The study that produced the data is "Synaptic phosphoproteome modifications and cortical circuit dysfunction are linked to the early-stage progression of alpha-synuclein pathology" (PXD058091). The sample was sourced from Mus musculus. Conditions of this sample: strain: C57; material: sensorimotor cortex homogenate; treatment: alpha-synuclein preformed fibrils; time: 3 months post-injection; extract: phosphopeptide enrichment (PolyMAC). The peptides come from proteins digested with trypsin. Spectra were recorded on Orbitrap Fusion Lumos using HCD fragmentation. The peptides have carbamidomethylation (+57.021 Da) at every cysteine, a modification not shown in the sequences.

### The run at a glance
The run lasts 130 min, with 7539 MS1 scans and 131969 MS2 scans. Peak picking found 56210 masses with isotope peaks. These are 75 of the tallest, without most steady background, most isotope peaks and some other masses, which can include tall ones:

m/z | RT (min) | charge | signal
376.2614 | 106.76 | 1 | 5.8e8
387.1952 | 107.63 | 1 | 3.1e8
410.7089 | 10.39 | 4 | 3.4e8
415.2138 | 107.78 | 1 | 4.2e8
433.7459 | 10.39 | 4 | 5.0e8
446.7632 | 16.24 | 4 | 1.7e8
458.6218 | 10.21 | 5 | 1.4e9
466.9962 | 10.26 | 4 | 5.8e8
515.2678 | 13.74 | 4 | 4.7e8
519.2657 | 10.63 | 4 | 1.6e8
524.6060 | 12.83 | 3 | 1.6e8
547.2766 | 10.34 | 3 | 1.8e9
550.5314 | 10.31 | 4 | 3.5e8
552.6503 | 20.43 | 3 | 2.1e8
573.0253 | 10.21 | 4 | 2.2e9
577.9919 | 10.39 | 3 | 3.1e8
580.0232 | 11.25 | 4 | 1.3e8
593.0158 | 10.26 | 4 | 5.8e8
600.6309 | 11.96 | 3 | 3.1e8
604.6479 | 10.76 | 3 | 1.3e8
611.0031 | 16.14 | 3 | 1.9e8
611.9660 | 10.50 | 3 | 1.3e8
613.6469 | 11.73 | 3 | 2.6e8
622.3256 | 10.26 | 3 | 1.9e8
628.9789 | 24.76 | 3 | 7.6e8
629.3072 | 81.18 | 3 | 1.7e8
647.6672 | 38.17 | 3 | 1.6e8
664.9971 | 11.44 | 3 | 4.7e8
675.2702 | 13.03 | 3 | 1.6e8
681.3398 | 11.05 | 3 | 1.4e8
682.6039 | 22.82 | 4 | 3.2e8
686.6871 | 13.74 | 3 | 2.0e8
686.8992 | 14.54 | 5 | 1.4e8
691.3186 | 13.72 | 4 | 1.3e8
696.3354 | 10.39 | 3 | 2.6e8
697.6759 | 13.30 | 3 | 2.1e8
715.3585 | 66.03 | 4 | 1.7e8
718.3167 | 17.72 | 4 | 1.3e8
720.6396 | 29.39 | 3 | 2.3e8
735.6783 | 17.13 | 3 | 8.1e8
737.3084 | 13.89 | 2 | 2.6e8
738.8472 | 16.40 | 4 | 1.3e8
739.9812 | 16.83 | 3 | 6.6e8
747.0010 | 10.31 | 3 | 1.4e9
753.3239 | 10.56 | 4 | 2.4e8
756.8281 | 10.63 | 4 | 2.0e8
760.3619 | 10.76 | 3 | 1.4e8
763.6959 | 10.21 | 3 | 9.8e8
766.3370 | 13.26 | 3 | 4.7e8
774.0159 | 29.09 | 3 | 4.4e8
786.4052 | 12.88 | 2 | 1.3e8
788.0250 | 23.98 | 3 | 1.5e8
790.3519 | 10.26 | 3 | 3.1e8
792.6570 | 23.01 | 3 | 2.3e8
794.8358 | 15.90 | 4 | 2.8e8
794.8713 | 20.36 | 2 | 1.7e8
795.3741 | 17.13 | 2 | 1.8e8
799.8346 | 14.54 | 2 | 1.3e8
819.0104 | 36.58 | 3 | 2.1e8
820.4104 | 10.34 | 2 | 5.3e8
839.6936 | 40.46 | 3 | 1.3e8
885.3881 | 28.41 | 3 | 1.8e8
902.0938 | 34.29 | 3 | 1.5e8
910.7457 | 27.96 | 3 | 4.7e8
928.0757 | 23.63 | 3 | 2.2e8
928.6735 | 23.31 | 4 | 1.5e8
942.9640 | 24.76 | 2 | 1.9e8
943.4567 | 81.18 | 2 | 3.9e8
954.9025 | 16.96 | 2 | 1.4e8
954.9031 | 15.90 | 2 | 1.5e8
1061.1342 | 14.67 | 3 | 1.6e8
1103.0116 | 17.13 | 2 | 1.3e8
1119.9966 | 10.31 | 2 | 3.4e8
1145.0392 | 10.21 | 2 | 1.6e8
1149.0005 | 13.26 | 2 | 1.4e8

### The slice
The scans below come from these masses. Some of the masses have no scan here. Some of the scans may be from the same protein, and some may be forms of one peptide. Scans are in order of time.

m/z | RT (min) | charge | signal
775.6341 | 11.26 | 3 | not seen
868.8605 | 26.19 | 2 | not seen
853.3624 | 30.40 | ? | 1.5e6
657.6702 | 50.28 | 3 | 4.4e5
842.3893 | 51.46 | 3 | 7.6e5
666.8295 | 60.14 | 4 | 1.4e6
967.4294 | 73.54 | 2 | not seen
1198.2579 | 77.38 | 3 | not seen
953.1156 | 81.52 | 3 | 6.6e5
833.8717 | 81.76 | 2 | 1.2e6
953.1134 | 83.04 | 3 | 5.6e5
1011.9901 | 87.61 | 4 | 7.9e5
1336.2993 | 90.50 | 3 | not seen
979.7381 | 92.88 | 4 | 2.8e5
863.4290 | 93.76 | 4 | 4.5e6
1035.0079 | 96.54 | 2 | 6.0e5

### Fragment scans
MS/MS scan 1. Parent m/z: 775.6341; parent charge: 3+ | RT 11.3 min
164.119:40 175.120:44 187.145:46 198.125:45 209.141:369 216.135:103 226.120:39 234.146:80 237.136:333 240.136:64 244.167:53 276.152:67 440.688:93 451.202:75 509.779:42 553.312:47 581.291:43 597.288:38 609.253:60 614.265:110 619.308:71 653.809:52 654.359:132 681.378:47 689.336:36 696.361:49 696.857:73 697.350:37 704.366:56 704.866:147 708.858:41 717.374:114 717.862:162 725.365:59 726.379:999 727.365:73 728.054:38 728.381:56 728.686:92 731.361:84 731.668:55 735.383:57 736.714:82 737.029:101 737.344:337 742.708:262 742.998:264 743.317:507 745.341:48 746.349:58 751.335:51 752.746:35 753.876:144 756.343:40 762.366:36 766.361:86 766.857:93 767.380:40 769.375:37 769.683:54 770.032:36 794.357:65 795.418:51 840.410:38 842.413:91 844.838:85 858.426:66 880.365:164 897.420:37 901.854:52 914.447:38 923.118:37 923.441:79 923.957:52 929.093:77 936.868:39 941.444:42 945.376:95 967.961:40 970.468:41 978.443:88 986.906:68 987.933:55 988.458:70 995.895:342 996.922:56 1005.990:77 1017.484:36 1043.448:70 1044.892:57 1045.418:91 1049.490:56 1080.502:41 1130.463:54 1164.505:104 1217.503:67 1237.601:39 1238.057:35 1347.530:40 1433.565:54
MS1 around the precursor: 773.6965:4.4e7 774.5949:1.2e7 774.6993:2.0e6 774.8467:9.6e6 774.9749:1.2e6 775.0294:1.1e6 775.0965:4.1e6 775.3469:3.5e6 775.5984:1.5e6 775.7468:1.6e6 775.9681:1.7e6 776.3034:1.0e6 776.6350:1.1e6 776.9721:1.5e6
Peptide matches: {"HVTSNAS[Phospho]DSESSYHEYGCSK": 0.80, "HVTSNASDS[Phospho]ESSYHEYGCSK": 0.10, "HVTS[Phospho]NASDSESSYHEYGCSK": 0.05}
Protein: a variant or close relative of Disks large homolog 1 (Dlg1, Q811D0)
Ion assignments, taking the likeliest candidate:
ion	m/z
y6	743.317
a2	209.141
y18-H3PO4++	995.895
b2	237.136
y7	880.365
y5	614.265
y2-H2O	216.135
y17-H3PO4++	945.376
y7++	440.688
y19-H3PO4++	1045.418
y15-H3PO4++	844.838
y2	234.146
y4	451.202
y8	1043.448
y10	1217.503
b8-H3PO4	794.357
y10++	609.253
y18++	1044.892
y9	1130.463
y12	1433.565
y16-H3PO4++	901.854

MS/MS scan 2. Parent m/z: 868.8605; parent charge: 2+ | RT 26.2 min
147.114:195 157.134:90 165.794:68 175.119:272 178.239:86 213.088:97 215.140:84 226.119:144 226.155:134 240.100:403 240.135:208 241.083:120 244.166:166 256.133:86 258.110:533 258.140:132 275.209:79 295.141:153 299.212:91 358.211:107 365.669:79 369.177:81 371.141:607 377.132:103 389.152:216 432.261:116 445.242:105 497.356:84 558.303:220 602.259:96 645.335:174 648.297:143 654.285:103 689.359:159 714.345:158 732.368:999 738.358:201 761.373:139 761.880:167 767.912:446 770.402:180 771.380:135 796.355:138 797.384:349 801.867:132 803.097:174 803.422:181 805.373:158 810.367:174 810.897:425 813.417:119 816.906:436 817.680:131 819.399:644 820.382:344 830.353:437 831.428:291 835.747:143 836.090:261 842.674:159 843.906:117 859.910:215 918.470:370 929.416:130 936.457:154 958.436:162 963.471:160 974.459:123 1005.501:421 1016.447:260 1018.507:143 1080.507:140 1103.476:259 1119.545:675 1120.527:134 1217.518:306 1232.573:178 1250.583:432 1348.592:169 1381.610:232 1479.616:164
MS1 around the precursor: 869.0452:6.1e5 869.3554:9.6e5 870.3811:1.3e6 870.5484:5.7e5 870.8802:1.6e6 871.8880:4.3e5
Peptide matches: {"EQMMNSSVSSGS[Phospho]GSLR": 0.85, "EQMMNSSVSS[Phospho]GSGSLR": 0.10}
Protein: Disks large homolog 1 (Dlg1, Q811D0)
Ion assignments, taking the likeliest candidate:
ion	m/z
y8-H3PO4	732.368
y12-H3PO4	1119.545
b3-H2O	371.141
b2	258.110
y8	830.353
y13-H3PO4	1250.583
y11-H3PO4	1005.501
b2-H2O	240.100
y10-H3PO4	918.470
y12	1217.518
y9-H3PO4	831.428
y1	175.119
y10	1016.447
y11	1103.476
y14-H3PO4	1381.610
y6-H3PO4	558.303
b3	389.152
y7-H3PO4	645.335
y13	1348.592
y14	1479.616
y9	929.416
b2-NH3	241.083
y4	432.261
y3-NH3	358.211
internal MMN	377.132

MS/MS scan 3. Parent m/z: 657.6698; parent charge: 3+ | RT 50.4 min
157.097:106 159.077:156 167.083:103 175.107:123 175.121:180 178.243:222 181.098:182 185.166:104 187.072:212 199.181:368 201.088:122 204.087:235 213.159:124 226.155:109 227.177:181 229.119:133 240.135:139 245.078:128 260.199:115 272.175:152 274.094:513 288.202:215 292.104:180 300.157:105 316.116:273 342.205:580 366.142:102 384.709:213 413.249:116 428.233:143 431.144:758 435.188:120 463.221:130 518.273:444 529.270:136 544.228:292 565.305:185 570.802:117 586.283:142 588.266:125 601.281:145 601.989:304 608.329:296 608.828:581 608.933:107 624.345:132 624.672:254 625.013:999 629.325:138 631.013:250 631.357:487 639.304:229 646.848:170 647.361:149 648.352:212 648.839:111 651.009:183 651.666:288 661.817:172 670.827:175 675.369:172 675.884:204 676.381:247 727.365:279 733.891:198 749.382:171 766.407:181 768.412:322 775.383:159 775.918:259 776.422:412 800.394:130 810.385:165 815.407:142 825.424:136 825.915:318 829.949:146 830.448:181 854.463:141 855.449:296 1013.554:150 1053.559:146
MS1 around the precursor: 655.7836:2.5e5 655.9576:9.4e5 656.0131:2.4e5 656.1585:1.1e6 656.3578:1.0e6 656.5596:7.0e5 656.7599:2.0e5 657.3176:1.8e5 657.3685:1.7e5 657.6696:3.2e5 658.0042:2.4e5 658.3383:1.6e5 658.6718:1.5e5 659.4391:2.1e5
Peptide matches: {"PRS[Phospho]PSPISTLSHLAGSAGR": 0.30, "PRSPS[Phospho]PISTLSHLAGSAGR": 0.25, "PRSPSPIS[Phospho]TLSHLAGSAGR": 0.10}
Protein: Metabotropic glutamate receptor 5 (Grm5, Q3UVX5), if the peptide is right
Ion assignments, taking the likeliest candidate:
ion	m/z
prec-H3PO4+++	625.013
y7	631.357
y6	518.273
y16++ iso1	776.422
y8	768.412
b16-H2O++	825.915
y9	855.449
prec-H2O+++	651.666
b13++	727.365
y16++	775.918
y8++	384.709
y1	175.121
b12++	670.827
b12-H2O++	661.817
y14-NH3++	675.369
y9++	428.233

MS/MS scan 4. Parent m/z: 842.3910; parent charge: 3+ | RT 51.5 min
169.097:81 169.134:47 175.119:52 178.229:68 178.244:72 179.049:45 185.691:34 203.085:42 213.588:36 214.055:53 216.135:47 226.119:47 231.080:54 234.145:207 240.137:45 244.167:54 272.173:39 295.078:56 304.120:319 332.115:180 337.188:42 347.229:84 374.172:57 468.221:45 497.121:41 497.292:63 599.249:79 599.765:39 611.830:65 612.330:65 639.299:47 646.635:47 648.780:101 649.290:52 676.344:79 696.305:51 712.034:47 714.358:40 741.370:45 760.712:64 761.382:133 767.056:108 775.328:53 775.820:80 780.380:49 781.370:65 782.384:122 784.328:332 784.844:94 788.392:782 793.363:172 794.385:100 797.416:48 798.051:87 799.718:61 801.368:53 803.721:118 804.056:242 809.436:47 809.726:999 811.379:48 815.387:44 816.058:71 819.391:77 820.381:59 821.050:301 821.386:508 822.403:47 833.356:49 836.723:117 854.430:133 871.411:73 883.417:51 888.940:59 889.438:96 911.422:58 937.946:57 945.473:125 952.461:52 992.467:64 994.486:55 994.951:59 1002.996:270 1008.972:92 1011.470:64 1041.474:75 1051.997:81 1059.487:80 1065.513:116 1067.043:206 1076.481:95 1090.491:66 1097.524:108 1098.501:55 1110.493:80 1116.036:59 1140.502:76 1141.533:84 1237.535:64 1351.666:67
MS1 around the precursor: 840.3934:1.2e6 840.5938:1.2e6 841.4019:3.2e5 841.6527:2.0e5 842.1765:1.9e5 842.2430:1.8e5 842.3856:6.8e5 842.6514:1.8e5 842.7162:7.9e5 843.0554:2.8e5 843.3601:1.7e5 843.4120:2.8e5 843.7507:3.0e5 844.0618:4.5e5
Peptide matches: {"M[Oxidation]M[Oxidation]KDIS[Phospho]NLEENDETRFILSK": 0.99}
Protein: Sodium-dependent neutral amino acid transporter SLC6A17 (Slc6a17, Q8BJI1)
Ion assignments:
ion	m/z
prec-H3PO4+++	809.726
y13-H2O++	788.392
prec-CH4SO+++ iso1	821.386
prec-CH4SO+++	821.050
y17-H3PO4++	1002.996
y2	234.145
y18-H3PO4++	1067.043
y14++	854.430
y16-H3PO4++	945.473
prec-NH3+++	836.723
b18-H3PO4++	1097.524
y15-H3PO4++ iso1	889.438
b9-H3PO4	1076.481
y3	347.229
y17++	1051.997
y11++	676.344
y11	1351.666
y10++ iso1	612.330
y10++	611.830
y8++	497.292
y18++	1116.036
y15-H3PO4++	888.940
y15++	937.946
b2	295.078
y16++	994.486
b2-CH4SO	231.080
y13++	797.416
y2-H2O	216.135
b3-H2O++	203.085

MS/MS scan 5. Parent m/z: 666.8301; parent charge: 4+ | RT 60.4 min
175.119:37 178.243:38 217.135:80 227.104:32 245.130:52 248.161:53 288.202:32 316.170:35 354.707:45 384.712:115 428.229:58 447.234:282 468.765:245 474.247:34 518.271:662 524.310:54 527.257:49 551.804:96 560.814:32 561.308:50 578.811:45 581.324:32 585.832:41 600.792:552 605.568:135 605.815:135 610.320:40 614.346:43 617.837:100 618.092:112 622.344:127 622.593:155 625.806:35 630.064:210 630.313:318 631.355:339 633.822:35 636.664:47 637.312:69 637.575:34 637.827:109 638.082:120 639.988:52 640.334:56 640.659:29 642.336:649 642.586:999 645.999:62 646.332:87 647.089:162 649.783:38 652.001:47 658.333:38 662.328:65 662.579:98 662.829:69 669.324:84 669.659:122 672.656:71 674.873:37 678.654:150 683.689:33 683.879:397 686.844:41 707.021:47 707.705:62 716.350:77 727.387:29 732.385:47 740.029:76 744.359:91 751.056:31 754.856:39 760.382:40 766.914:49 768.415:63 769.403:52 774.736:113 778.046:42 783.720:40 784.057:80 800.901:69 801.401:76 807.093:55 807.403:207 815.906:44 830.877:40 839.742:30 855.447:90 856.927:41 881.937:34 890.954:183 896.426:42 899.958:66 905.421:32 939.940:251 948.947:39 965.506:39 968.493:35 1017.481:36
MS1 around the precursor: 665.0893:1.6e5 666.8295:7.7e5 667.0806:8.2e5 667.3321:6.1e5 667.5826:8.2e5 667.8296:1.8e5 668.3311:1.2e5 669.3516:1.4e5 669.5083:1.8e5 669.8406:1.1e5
Peptide matches: {"FPAAARPRS[Phospho]PS[Phospho]PISTLSHLAGSAGR": 0.99}
Protein: Metabotropic glutamate receptor 5 (Grm5, Q3UVX5)
Ion assignments:
ion	m/z
prec-H3PO4++++ iso1	642.586
y6	518.271
prec-H3PO4++++	642.336
b11-H3PO4++	600.792
y14++	683.879
y7	631.355
y24++++ iso1	630.313
y5	447.234
b17-H2O++	939.940
b9-H3PO4++	468.765
y24++++	630.064
y23+++	807.403
b18+++	678.654
y8++	384.712
prec-NH3++++	662.579
y9	855.447
y22+++ iso1	784.057
a2	217.135
b19+++	716.350
b20+++	740.029
prec-NH3++++ iso1	662.829
b17-H3PO4++	899.958
prec-H2O++++	662.328
y8	768.415
y9++	428.229
b2	245.130
y16-H3PO4++	766.914
y12++	578.811
y16++	815.906
b6	614.346
b16-H2O++	896.426
y22+++	783.720
b13++	754.856
b17++	948.947
b11++	649.783
y14-H2O++	674.873
y1	175.119
b18++	1017.481
b3	316.170
b18-H3PO4++	968.493
y24+++	839.742

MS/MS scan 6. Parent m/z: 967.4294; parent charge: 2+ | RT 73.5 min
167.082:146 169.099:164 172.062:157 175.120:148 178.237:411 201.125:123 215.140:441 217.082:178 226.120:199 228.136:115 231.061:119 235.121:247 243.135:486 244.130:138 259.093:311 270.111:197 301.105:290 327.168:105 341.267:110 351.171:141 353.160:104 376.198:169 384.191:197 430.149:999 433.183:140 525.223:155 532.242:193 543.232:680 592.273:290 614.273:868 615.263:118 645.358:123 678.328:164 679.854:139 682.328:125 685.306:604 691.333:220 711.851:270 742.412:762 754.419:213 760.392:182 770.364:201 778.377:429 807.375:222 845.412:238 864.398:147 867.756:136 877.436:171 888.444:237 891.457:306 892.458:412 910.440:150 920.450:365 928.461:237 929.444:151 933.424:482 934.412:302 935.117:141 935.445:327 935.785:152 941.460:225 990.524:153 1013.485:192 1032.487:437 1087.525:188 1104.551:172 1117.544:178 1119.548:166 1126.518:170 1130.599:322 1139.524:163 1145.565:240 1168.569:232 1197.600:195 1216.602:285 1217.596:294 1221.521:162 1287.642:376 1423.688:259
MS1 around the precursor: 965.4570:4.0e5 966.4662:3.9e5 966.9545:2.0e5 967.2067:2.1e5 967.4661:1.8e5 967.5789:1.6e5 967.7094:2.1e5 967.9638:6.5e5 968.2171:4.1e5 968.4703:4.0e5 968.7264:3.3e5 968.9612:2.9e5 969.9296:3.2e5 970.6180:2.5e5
Peptide matches: no confident match

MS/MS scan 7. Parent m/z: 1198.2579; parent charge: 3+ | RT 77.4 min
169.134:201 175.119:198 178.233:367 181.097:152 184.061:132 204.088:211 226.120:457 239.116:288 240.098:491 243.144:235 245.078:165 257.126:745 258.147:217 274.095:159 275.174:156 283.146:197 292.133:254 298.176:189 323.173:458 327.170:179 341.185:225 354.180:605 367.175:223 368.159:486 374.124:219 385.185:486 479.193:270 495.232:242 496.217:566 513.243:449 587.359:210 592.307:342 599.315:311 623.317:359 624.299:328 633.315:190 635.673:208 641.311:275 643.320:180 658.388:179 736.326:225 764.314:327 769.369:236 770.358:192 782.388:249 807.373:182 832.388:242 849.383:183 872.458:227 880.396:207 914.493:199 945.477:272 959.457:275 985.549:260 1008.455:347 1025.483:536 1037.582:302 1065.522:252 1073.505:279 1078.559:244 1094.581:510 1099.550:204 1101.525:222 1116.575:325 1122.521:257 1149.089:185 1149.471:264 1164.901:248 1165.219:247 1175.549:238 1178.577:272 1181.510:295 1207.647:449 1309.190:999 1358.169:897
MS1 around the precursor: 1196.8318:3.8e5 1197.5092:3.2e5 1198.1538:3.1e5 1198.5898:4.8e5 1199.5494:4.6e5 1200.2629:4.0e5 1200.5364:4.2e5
Peptide matches: {"YQDEEVLPPEHIS[Phospho]PQVTNEVLGPELVHVSEK via the M+1 peak": 0.35, "YQDEEVLPPEHISPQVT[Phospho]NEVLGPELVHVSEK via the M+1 peak": 0.25}
Protein: Disks large homolog 1 (Dlg1, Q811D0), if the peptide is right
Ion assignments, taking the likeliest candidate:
ion	m/z
y24-H3PO4++	1309.190
y24++	1358.169
y10	1094.581
y11	1207.647
b6	764.314
y5	599.315
y9	1037.582
b2	292.133
y6-NH3++	341.185
y2-H2O	258.147

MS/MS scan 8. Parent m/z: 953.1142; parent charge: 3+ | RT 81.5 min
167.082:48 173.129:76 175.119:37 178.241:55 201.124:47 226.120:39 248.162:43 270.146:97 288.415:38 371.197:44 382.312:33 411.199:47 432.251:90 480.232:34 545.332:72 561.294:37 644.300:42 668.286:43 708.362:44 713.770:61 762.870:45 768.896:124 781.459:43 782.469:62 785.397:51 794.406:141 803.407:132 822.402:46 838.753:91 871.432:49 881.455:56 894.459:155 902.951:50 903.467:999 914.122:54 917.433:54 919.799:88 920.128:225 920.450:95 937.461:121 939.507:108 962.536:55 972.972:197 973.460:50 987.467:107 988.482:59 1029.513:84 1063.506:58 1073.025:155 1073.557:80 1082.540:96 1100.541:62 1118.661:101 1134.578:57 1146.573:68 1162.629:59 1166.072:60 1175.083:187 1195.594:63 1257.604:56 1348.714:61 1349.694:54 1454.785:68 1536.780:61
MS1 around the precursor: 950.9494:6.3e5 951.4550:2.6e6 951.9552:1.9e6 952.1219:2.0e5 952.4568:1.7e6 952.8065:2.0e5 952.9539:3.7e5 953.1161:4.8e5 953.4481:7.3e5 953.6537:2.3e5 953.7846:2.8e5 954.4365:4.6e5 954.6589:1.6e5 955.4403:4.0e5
Peptide matches: {"GNS[Phospho]GLGFSIAGGTDNPHIGDDSSIFITK": 0.90}
Protein: Disks large homolog 1 (Dlg1, Q811D0)
Ion assignments:
ion	m/z
y19++	972.972
y23++	1175.083
y21++	1073.025
y18++	937.461
y10	1082.540
prec-H3PO4+++	920.450
y20++	1029.513
y22++	1146.573
y23-H2O++	1166.072
y16-H2O++	871.432
b5-H3PO4	411.199
y2	248.162

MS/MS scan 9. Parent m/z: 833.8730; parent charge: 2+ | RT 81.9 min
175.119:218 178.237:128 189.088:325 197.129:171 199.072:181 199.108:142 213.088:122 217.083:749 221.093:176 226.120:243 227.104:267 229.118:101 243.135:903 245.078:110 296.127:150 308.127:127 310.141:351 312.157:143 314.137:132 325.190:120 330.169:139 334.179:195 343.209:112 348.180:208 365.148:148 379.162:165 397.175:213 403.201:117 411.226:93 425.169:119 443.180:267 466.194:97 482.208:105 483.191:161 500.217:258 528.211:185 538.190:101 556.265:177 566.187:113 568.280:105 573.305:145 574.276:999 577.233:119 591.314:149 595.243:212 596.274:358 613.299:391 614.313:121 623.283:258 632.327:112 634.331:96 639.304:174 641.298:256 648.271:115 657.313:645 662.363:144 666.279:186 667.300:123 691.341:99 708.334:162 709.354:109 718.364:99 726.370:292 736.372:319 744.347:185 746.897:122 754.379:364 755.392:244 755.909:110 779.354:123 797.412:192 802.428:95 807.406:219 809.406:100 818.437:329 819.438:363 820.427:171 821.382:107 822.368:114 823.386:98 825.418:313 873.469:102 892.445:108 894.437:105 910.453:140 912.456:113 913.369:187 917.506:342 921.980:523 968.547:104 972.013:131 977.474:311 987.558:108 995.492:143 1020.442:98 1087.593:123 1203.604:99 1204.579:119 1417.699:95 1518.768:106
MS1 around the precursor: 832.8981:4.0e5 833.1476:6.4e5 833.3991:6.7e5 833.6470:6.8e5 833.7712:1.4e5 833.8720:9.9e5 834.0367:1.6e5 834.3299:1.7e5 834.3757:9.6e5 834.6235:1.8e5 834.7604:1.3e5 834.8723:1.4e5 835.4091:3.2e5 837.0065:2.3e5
Peptide matches: {"YGSGYLLAST[Phospho]PESEL": 0.95}
Protein: Sodium-dependent neutral amino acid transporter SLC6A17 (Slc6a17, Q8BJI1)
Ion assignments:
ion	m/z
y5	574.276
y2-H2O	243.135
y6-H3PO4	657.313
a6	613.299
b7	754.379
b7-H2O	736.372
b8	825.418
internal PESE	443.180
b6-H2O	623.283
a5	500.217
b6	641.298
b8-H2O	807.406
y3	348.180
internal GYL	334.179
y8	913.369
y7-H3PO4	744.347
b5	528.211
y5-H2O	556.265
b2	221.093
internal PES-H2O	296.127
b4	365.148
b10-H3PO4	995.492
y3-H2O	330.169
internal PES	314.137
b3	308.127
b9	912.456
b9-H2O	894.437

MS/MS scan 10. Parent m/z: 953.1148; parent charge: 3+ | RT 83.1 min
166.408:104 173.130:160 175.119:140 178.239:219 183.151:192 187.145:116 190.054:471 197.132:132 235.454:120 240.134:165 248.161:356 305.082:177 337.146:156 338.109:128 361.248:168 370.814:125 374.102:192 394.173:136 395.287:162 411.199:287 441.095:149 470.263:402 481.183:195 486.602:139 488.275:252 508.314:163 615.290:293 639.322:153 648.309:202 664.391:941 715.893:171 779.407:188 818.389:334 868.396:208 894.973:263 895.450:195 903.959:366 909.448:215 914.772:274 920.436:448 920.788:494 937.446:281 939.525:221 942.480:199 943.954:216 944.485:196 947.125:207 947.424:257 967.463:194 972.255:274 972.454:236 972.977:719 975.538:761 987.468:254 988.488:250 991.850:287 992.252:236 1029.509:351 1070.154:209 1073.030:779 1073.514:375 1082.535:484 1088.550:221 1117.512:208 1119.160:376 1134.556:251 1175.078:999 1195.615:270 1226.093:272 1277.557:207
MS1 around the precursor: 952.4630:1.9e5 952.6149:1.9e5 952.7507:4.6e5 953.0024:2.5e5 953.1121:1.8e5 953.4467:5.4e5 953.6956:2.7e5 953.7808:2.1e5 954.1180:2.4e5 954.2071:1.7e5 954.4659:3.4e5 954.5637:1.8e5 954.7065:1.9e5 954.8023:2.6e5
Same precursor as scan 8, but 2 min later. The peaks in common include scan 8's y2, y10, y18++, y19++, y20++, y21++ and y23++.
Peptide matches: {"GNS[Phospho]GLGFSIAGGTDNPHIGDDSSIFITK": 0.90}
Protein: Disks large homolog 1 (Dlg1, Q811D0)
Ion assignments:
ion	m/z
y23++	1175.078
y21++	1073.030
y19++	972.977
y10	1082.535
prec-H3PO4+++	920.436
y2	248.161
y20++	1029.509
b7-H3PO4	615.290
b5-H3PO4	411.199
y18++	937.446
y11	1195.615
prec-NH3+++	947.424
y3	361.248
y4	508.314
internal S[Phospho]GL	338.109

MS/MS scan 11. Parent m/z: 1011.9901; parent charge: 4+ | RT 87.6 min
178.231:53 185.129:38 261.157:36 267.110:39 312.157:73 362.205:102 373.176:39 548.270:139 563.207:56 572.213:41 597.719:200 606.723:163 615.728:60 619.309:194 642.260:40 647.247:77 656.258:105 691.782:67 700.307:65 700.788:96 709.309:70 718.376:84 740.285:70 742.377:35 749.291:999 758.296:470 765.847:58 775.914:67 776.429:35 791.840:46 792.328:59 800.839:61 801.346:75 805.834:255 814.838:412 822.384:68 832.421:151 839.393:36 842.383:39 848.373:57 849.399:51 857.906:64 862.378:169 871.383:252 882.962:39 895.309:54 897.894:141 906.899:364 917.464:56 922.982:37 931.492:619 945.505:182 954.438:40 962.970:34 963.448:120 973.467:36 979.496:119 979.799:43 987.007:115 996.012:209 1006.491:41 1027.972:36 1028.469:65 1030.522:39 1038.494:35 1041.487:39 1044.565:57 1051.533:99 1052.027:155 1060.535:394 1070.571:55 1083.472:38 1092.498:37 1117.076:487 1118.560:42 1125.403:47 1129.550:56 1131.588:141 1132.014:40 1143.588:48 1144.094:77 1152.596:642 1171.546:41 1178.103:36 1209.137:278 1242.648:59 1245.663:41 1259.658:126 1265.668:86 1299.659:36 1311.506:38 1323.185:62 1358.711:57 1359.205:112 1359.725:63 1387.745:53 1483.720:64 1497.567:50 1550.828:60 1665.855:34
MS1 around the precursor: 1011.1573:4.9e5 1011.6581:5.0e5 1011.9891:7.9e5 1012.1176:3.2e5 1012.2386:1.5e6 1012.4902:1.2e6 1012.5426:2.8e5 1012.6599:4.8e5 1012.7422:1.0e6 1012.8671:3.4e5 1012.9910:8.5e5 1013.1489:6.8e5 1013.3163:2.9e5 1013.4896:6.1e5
Peptide matches: {"EHS[Phospho]NEHVTESVADLLALEEPVDYKQSVLNVAGETGGK": 0.98}
Protein: Sodium-dependent neutral amino acid transporter SLC6A17 (Slc6a17, Q8BJI1)
Ion assignments:
ion	m/z
b13-H2O++	749.291
y22++	1152.596
y18++	931.492
y21++	1117.076
b13++	758.296
b14++	814.838
y20++	1060.535
b16++	906.899
y23++	1209.137
b14-H2O++	805.834
b15++	871.383
y19++	996.012
y7	619.309
y10	945.505
b15-H2O++	862.378
b10-H2O++	606.723
y20-NH3++	1052.027
y9	832.421
b16-H2O++	897.894
y6	548.270
y13	1259.658
b17++	963.448
y19-H2O++	987.007
y26++ iso1	1359.205
b11-H2O++	656.258
y4	362.205
y20-H2O++	1051.533
b12++	700.788
y24++	1265.668
y8	718.376
y22-NH3++	1144.094
internal PVD	312.157
b13-H3PO4++	709.309
b15-H3PO4++	822.384
b12-H2O++	691.782
y15++	775.914
b18++ iso1	1028.469
b16-H3PO4++	857.906
y25++	1323.185
y15	1550.828
b10++	615.728
y13-NH3	1242.648
b14-H3PO4++	765.847
y11	1044.565
y26++	1358.711
b9-H2O++	563.207
b7-H2O	895.309
b13-H2O	1497.567
y22-H2O++	1143.588
b9-H2O	1125.403
b9++	572.213
b17-H2O++	954.438
b20-H2O++	1132.014
y17++	882.962
b2	267.110
internal SVAD	373.176
b11-H2O	1311.506
b19-H2O++	1083.472
internal LA	185.129
y18-NH3++	922.982
y3	261.157
b18++	1027.972
y16	1665.855

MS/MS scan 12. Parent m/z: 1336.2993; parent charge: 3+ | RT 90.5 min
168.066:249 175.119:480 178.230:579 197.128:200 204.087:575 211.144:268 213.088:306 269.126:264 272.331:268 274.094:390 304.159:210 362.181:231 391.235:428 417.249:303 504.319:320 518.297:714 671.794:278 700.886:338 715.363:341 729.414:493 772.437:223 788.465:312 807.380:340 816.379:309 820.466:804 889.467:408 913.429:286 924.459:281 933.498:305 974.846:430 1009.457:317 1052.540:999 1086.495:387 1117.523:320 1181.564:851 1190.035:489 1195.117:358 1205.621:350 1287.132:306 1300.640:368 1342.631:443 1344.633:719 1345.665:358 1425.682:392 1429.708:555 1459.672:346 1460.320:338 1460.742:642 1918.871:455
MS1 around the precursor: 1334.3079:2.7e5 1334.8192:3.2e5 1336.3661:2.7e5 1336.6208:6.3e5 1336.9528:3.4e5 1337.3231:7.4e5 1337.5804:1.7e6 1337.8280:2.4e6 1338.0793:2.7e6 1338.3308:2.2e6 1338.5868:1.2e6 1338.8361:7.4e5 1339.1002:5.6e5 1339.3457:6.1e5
Peptide matches: {"ANPPPVLVNTDSLET[Phospho]PTYVN[Deamidated]GTDADYEYEEITLER": 0.80}
Protein: Disks large homolog 1 (Dlg1, Q811D0), if the peptide is right
Ion assignments:
ion	m/z
y8	1052.540
y9	1181.564
y10	1344.633
y4	518.297
b14-H2O	1429.708
y20++	1190.035
y1	175.119
internal PPPV	391.235
y7	889.467
b12	1205.621
y11	1459.672
internal PPPVL	504.319
y17++	1009.457
b8	788.465
y3	417.249
b4-H2O	362.181
y2	304.159

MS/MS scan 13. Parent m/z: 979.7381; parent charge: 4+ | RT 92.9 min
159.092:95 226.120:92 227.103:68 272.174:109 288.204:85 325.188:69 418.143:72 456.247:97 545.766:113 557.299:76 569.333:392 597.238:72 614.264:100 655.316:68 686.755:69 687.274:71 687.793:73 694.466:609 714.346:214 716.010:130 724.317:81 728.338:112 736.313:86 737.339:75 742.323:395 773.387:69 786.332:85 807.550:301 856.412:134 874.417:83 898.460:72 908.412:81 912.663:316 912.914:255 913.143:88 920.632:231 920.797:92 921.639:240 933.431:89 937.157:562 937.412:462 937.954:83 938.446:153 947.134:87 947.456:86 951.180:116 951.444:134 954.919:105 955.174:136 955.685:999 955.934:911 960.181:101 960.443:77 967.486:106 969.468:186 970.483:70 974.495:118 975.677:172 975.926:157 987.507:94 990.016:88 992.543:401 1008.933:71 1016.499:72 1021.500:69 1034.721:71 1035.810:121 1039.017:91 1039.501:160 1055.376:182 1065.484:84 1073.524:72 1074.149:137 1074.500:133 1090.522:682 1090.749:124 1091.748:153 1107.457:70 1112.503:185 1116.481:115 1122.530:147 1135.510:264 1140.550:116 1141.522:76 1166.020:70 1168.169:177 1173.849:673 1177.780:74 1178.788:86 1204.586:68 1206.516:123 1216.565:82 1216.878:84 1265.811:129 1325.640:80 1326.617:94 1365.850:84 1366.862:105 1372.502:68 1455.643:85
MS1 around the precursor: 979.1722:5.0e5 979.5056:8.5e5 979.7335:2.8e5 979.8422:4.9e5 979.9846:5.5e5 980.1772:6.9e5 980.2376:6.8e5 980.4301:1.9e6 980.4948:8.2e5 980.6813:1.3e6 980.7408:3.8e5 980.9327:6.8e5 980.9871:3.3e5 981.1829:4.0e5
Peptide matches: {"QCEPVQPVTTWEIASLPSTAVTSETLPGSLS[Phospho]PPVEK": 0.65, "QCEPVQPVTTWEIASLPSTAVTSETLPGS[Phospho]LSPPVEK": 0.25}
Protein: Disks large homolog 1 (Dlg1, Q811D0)
Ion assignments, taking the likeliest candidate:
ion	m/z
y10	1090.522
y10-H3PO4	992.543
b6	742.323
y5	569.333
internal PVTTWE	714.346
b9	1039.501
b8	938.446
b10-H2O	1122.530
b10	1140.550
y10++	545.766
b5	614.264
internal PSTAV	456.247
imm(W)	159.092
b11	1326.617
y20++	1039.017
y20-H3PO4++	990.016
b12	1455.643
y18-H2O++	937.954
b6-H2O	724.317
internal PSTAVT	557.299
b5-NH3	597.238
b3	418.143
b9-H2O	1021.500
internal PVQ	325.188

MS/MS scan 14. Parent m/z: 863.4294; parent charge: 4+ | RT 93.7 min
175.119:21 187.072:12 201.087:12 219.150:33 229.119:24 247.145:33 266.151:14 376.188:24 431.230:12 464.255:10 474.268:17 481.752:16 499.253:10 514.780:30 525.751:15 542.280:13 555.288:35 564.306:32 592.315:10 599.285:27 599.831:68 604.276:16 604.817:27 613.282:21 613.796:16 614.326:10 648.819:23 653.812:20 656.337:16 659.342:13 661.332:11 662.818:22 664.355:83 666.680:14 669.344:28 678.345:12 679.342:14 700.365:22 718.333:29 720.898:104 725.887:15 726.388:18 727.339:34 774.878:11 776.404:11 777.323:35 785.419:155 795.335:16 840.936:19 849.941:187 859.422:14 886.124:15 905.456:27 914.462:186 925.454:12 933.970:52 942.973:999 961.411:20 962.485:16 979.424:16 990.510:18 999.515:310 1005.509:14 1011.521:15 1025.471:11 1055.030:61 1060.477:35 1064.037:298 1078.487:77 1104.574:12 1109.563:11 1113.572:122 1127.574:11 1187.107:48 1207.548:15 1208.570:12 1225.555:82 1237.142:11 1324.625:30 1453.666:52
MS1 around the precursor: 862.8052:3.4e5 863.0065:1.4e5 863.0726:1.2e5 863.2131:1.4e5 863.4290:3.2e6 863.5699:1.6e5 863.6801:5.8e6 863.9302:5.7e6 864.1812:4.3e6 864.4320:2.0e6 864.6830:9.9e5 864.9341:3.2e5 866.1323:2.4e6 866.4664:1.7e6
Peptide matches: {"AEKTS[Phospho]PTPSVFVELGEEELEAVTARPEAVER": 0.70, "AEKTSPT[Phospho]PSVFVELGEEELEAVTARPEAVER": 0.15, "AEKT[Phospho]SPTPSVFVELGEEELEAVTARPEAVER": 0.10}
Protein: Bcl-2-like protein 13 (Bcl2l13, P59017)
Ion assignments, taking the likeliest candidate:
ion	m/z
y17++	942.973
y18++	999.515
y19++	1064.037
y15++	849.941
y16++	914.462
y14++	785.419
y20++	1113.572
y13++	720.898
y12++	664.355
b11	1225.555
b10	1078.487
y11++	599.831
y19-H2O++	1055.030
y17-H2O++	933.970
b13	1453.666
y21++	1187.107
b7-H2O	777.323
b10-H2O	1060.477
b13++	727.339
internal VF-CO	219.150
internal VF	247.145
b12	1324.625
y9++	514.780
b13-H2O++	718.333
y16-H2O++	905.456
internal VE	229.119
internal FVE	376.188
y6	700.365
b12++	662.818
y1	175.119
b11++	613.282
b9-H2O	961.411
b12-H2O++	653.812
y15-H2O++	840.936
y18-H2O++	990.510
y4	474.268
b11-H2O++	604.276
b7	795.335
b9	979.424
b11-H2O	1207.548
y9-NH3	1011.521
y24+++	886.124
y18+++	666.680
internal PSVFVE	659.342
y20-H2O++	1104.574
internal PSVF	431.230
internal GE	187.072
b2	201.087
b13-H3PO4++	678.345
b14-H2O++	774.878
b11-H3PO4	1127.574
y8++	464.255
b5-H3PO4	499.253

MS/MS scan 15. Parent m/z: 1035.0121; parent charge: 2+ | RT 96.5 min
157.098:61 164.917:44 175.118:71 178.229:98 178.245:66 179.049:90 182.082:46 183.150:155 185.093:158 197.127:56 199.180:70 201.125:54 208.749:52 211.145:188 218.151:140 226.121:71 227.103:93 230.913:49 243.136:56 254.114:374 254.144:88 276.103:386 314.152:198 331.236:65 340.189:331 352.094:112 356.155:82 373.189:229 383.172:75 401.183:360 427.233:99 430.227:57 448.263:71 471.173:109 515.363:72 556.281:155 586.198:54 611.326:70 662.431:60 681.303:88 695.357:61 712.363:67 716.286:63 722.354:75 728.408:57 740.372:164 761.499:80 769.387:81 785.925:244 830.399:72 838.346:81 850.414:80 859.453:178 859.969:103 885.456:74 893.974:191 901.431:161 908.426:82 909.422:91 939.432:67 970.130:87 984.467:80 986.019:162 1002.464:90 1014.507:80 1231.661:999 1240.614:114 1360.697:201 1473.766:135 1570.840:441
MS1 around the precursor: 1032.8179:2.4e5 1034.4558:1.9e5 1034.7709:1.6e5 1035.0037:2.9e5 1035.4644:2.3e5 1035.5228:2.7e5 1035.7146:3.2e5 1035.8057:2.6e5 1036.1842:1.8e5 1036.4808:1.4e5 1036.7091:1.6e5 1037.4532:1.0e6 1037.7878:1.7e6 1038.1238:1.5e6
Peptide matches: {"SPS[Phospho]FPLEPEDEVFLAIAK": 0.80, "S[Phospho]PSFPLEPEDEVFLAIAK": 0.10}
Protein: TBC1 domain family member 7 (Tbc1d7, Q9D0K0)
Ion assignments, taking the likeliest candidate:
ion	m/z
y11	1231.661
y14	1570.840
b3-H3PO4	254.114
b4-H3PO4	401.183
internal PLE	340.189
y14++	785.925
y12	1360.697
y16-H3PO4++	893.974
internal PL	211.145
y15++	859.453
b7-H3PO4	740.372
prec-H3PO4++	986.019
b2	185.093
internal PL-CO	183.150
y2	218.151
y13	1473.766
b3	352.094
internal EPED	471.173
internal EP	227.103
b7	838.346
y7	761.499
y5	515.363
b6-H3PO4	611.326
y3	331.236
a2	157.098
y6	662.431
internal LE	243.136
y2-NH3	201.125

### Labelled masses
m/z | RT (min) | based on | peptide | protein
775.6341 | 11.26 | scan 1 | HVTSNAS[Phospho]DSESSYHEYGCSK (site uncertain) | a variant or close relative of Dlg1
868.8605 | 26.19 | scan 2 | EQMMNSSVSSGS[Phospho]GSLR (site uncertain) | Dlg1
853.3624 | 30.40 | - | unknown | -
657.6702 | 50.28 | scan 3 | PRS[Phospho]PSPISTLSHLAGSAGR (only a guess) | Grm5, if the peptide is right
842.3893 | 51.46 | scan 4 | M[Oxidation]M[Oxidation]KDIS[Phospho]NLEENDETRFILSK | Slc6a17
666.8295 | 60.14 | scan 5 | FPAAARPRS[Phospho]PS[Phospho]PISTLSHLAGSAGR | Grm5
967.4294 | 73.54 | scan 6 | unknown | -
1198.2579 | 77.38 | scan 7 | YQDEEVLPPEHIS[Phospho]PQVTNEVLGPELVHVSEK via the M+1 peak (only a guess) | Dlg1, if the peptide is right
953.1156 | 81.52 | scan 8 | GNS[Phospho]GLGFSIAGGTDNPHIGDDSSIFITK | Dlg1
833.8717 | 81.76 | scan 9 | YGSGYLLAST[Phospho]PESEL | Slc6a17
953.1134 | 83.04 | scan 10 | GNS[Phospho]GLGFSIAGGTDNPHIGDDSSIFITK | Dlg1
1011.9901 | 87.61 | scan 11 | EHS[Phospho]NEHVTESVADLLALEEPVDYKQSVLNVAGETGGK | Slc6a17
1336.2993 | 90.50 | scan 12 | ANPPPVLVNTDSLET[Phospho]PTYVN[Deamidated]GTDADYEYEEITLER (uncertain) | Dlg1, if the peptide is right
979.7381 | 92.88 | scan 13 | QCEPVQPVTTWEIASLPSTAVTSETLPGSLS[Phospho]PPVEK (site uncertain) | Dlg1
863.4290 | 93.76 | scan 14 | AEKTS[Phospho]PTPSVFVELGEEELEAVTARPEAVER (site uncertain) | Bcl2l13
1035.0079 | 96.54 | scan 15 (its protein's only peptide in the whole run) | SPS[Phospho]FPLEPEDEVFLAIAK (site uncertain) | Tbc1d7 (rests on one peptide)

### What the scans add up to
- Scans 1, 2, 8, 10 and 13: 4 peptides of Disks large homolog 1 (Dlg1, Q811D0) or of its close relatives. Scans 7 and 12 may belong here too.
- Scans 4, 9 and 11: 3 peptides of Sodium-dependent neutral amino acid transporter SLC6A17 (Slc6a17, Q8BJI1). These scans cover residues 11-47, 660-679 and 713-727 of its 727 residues.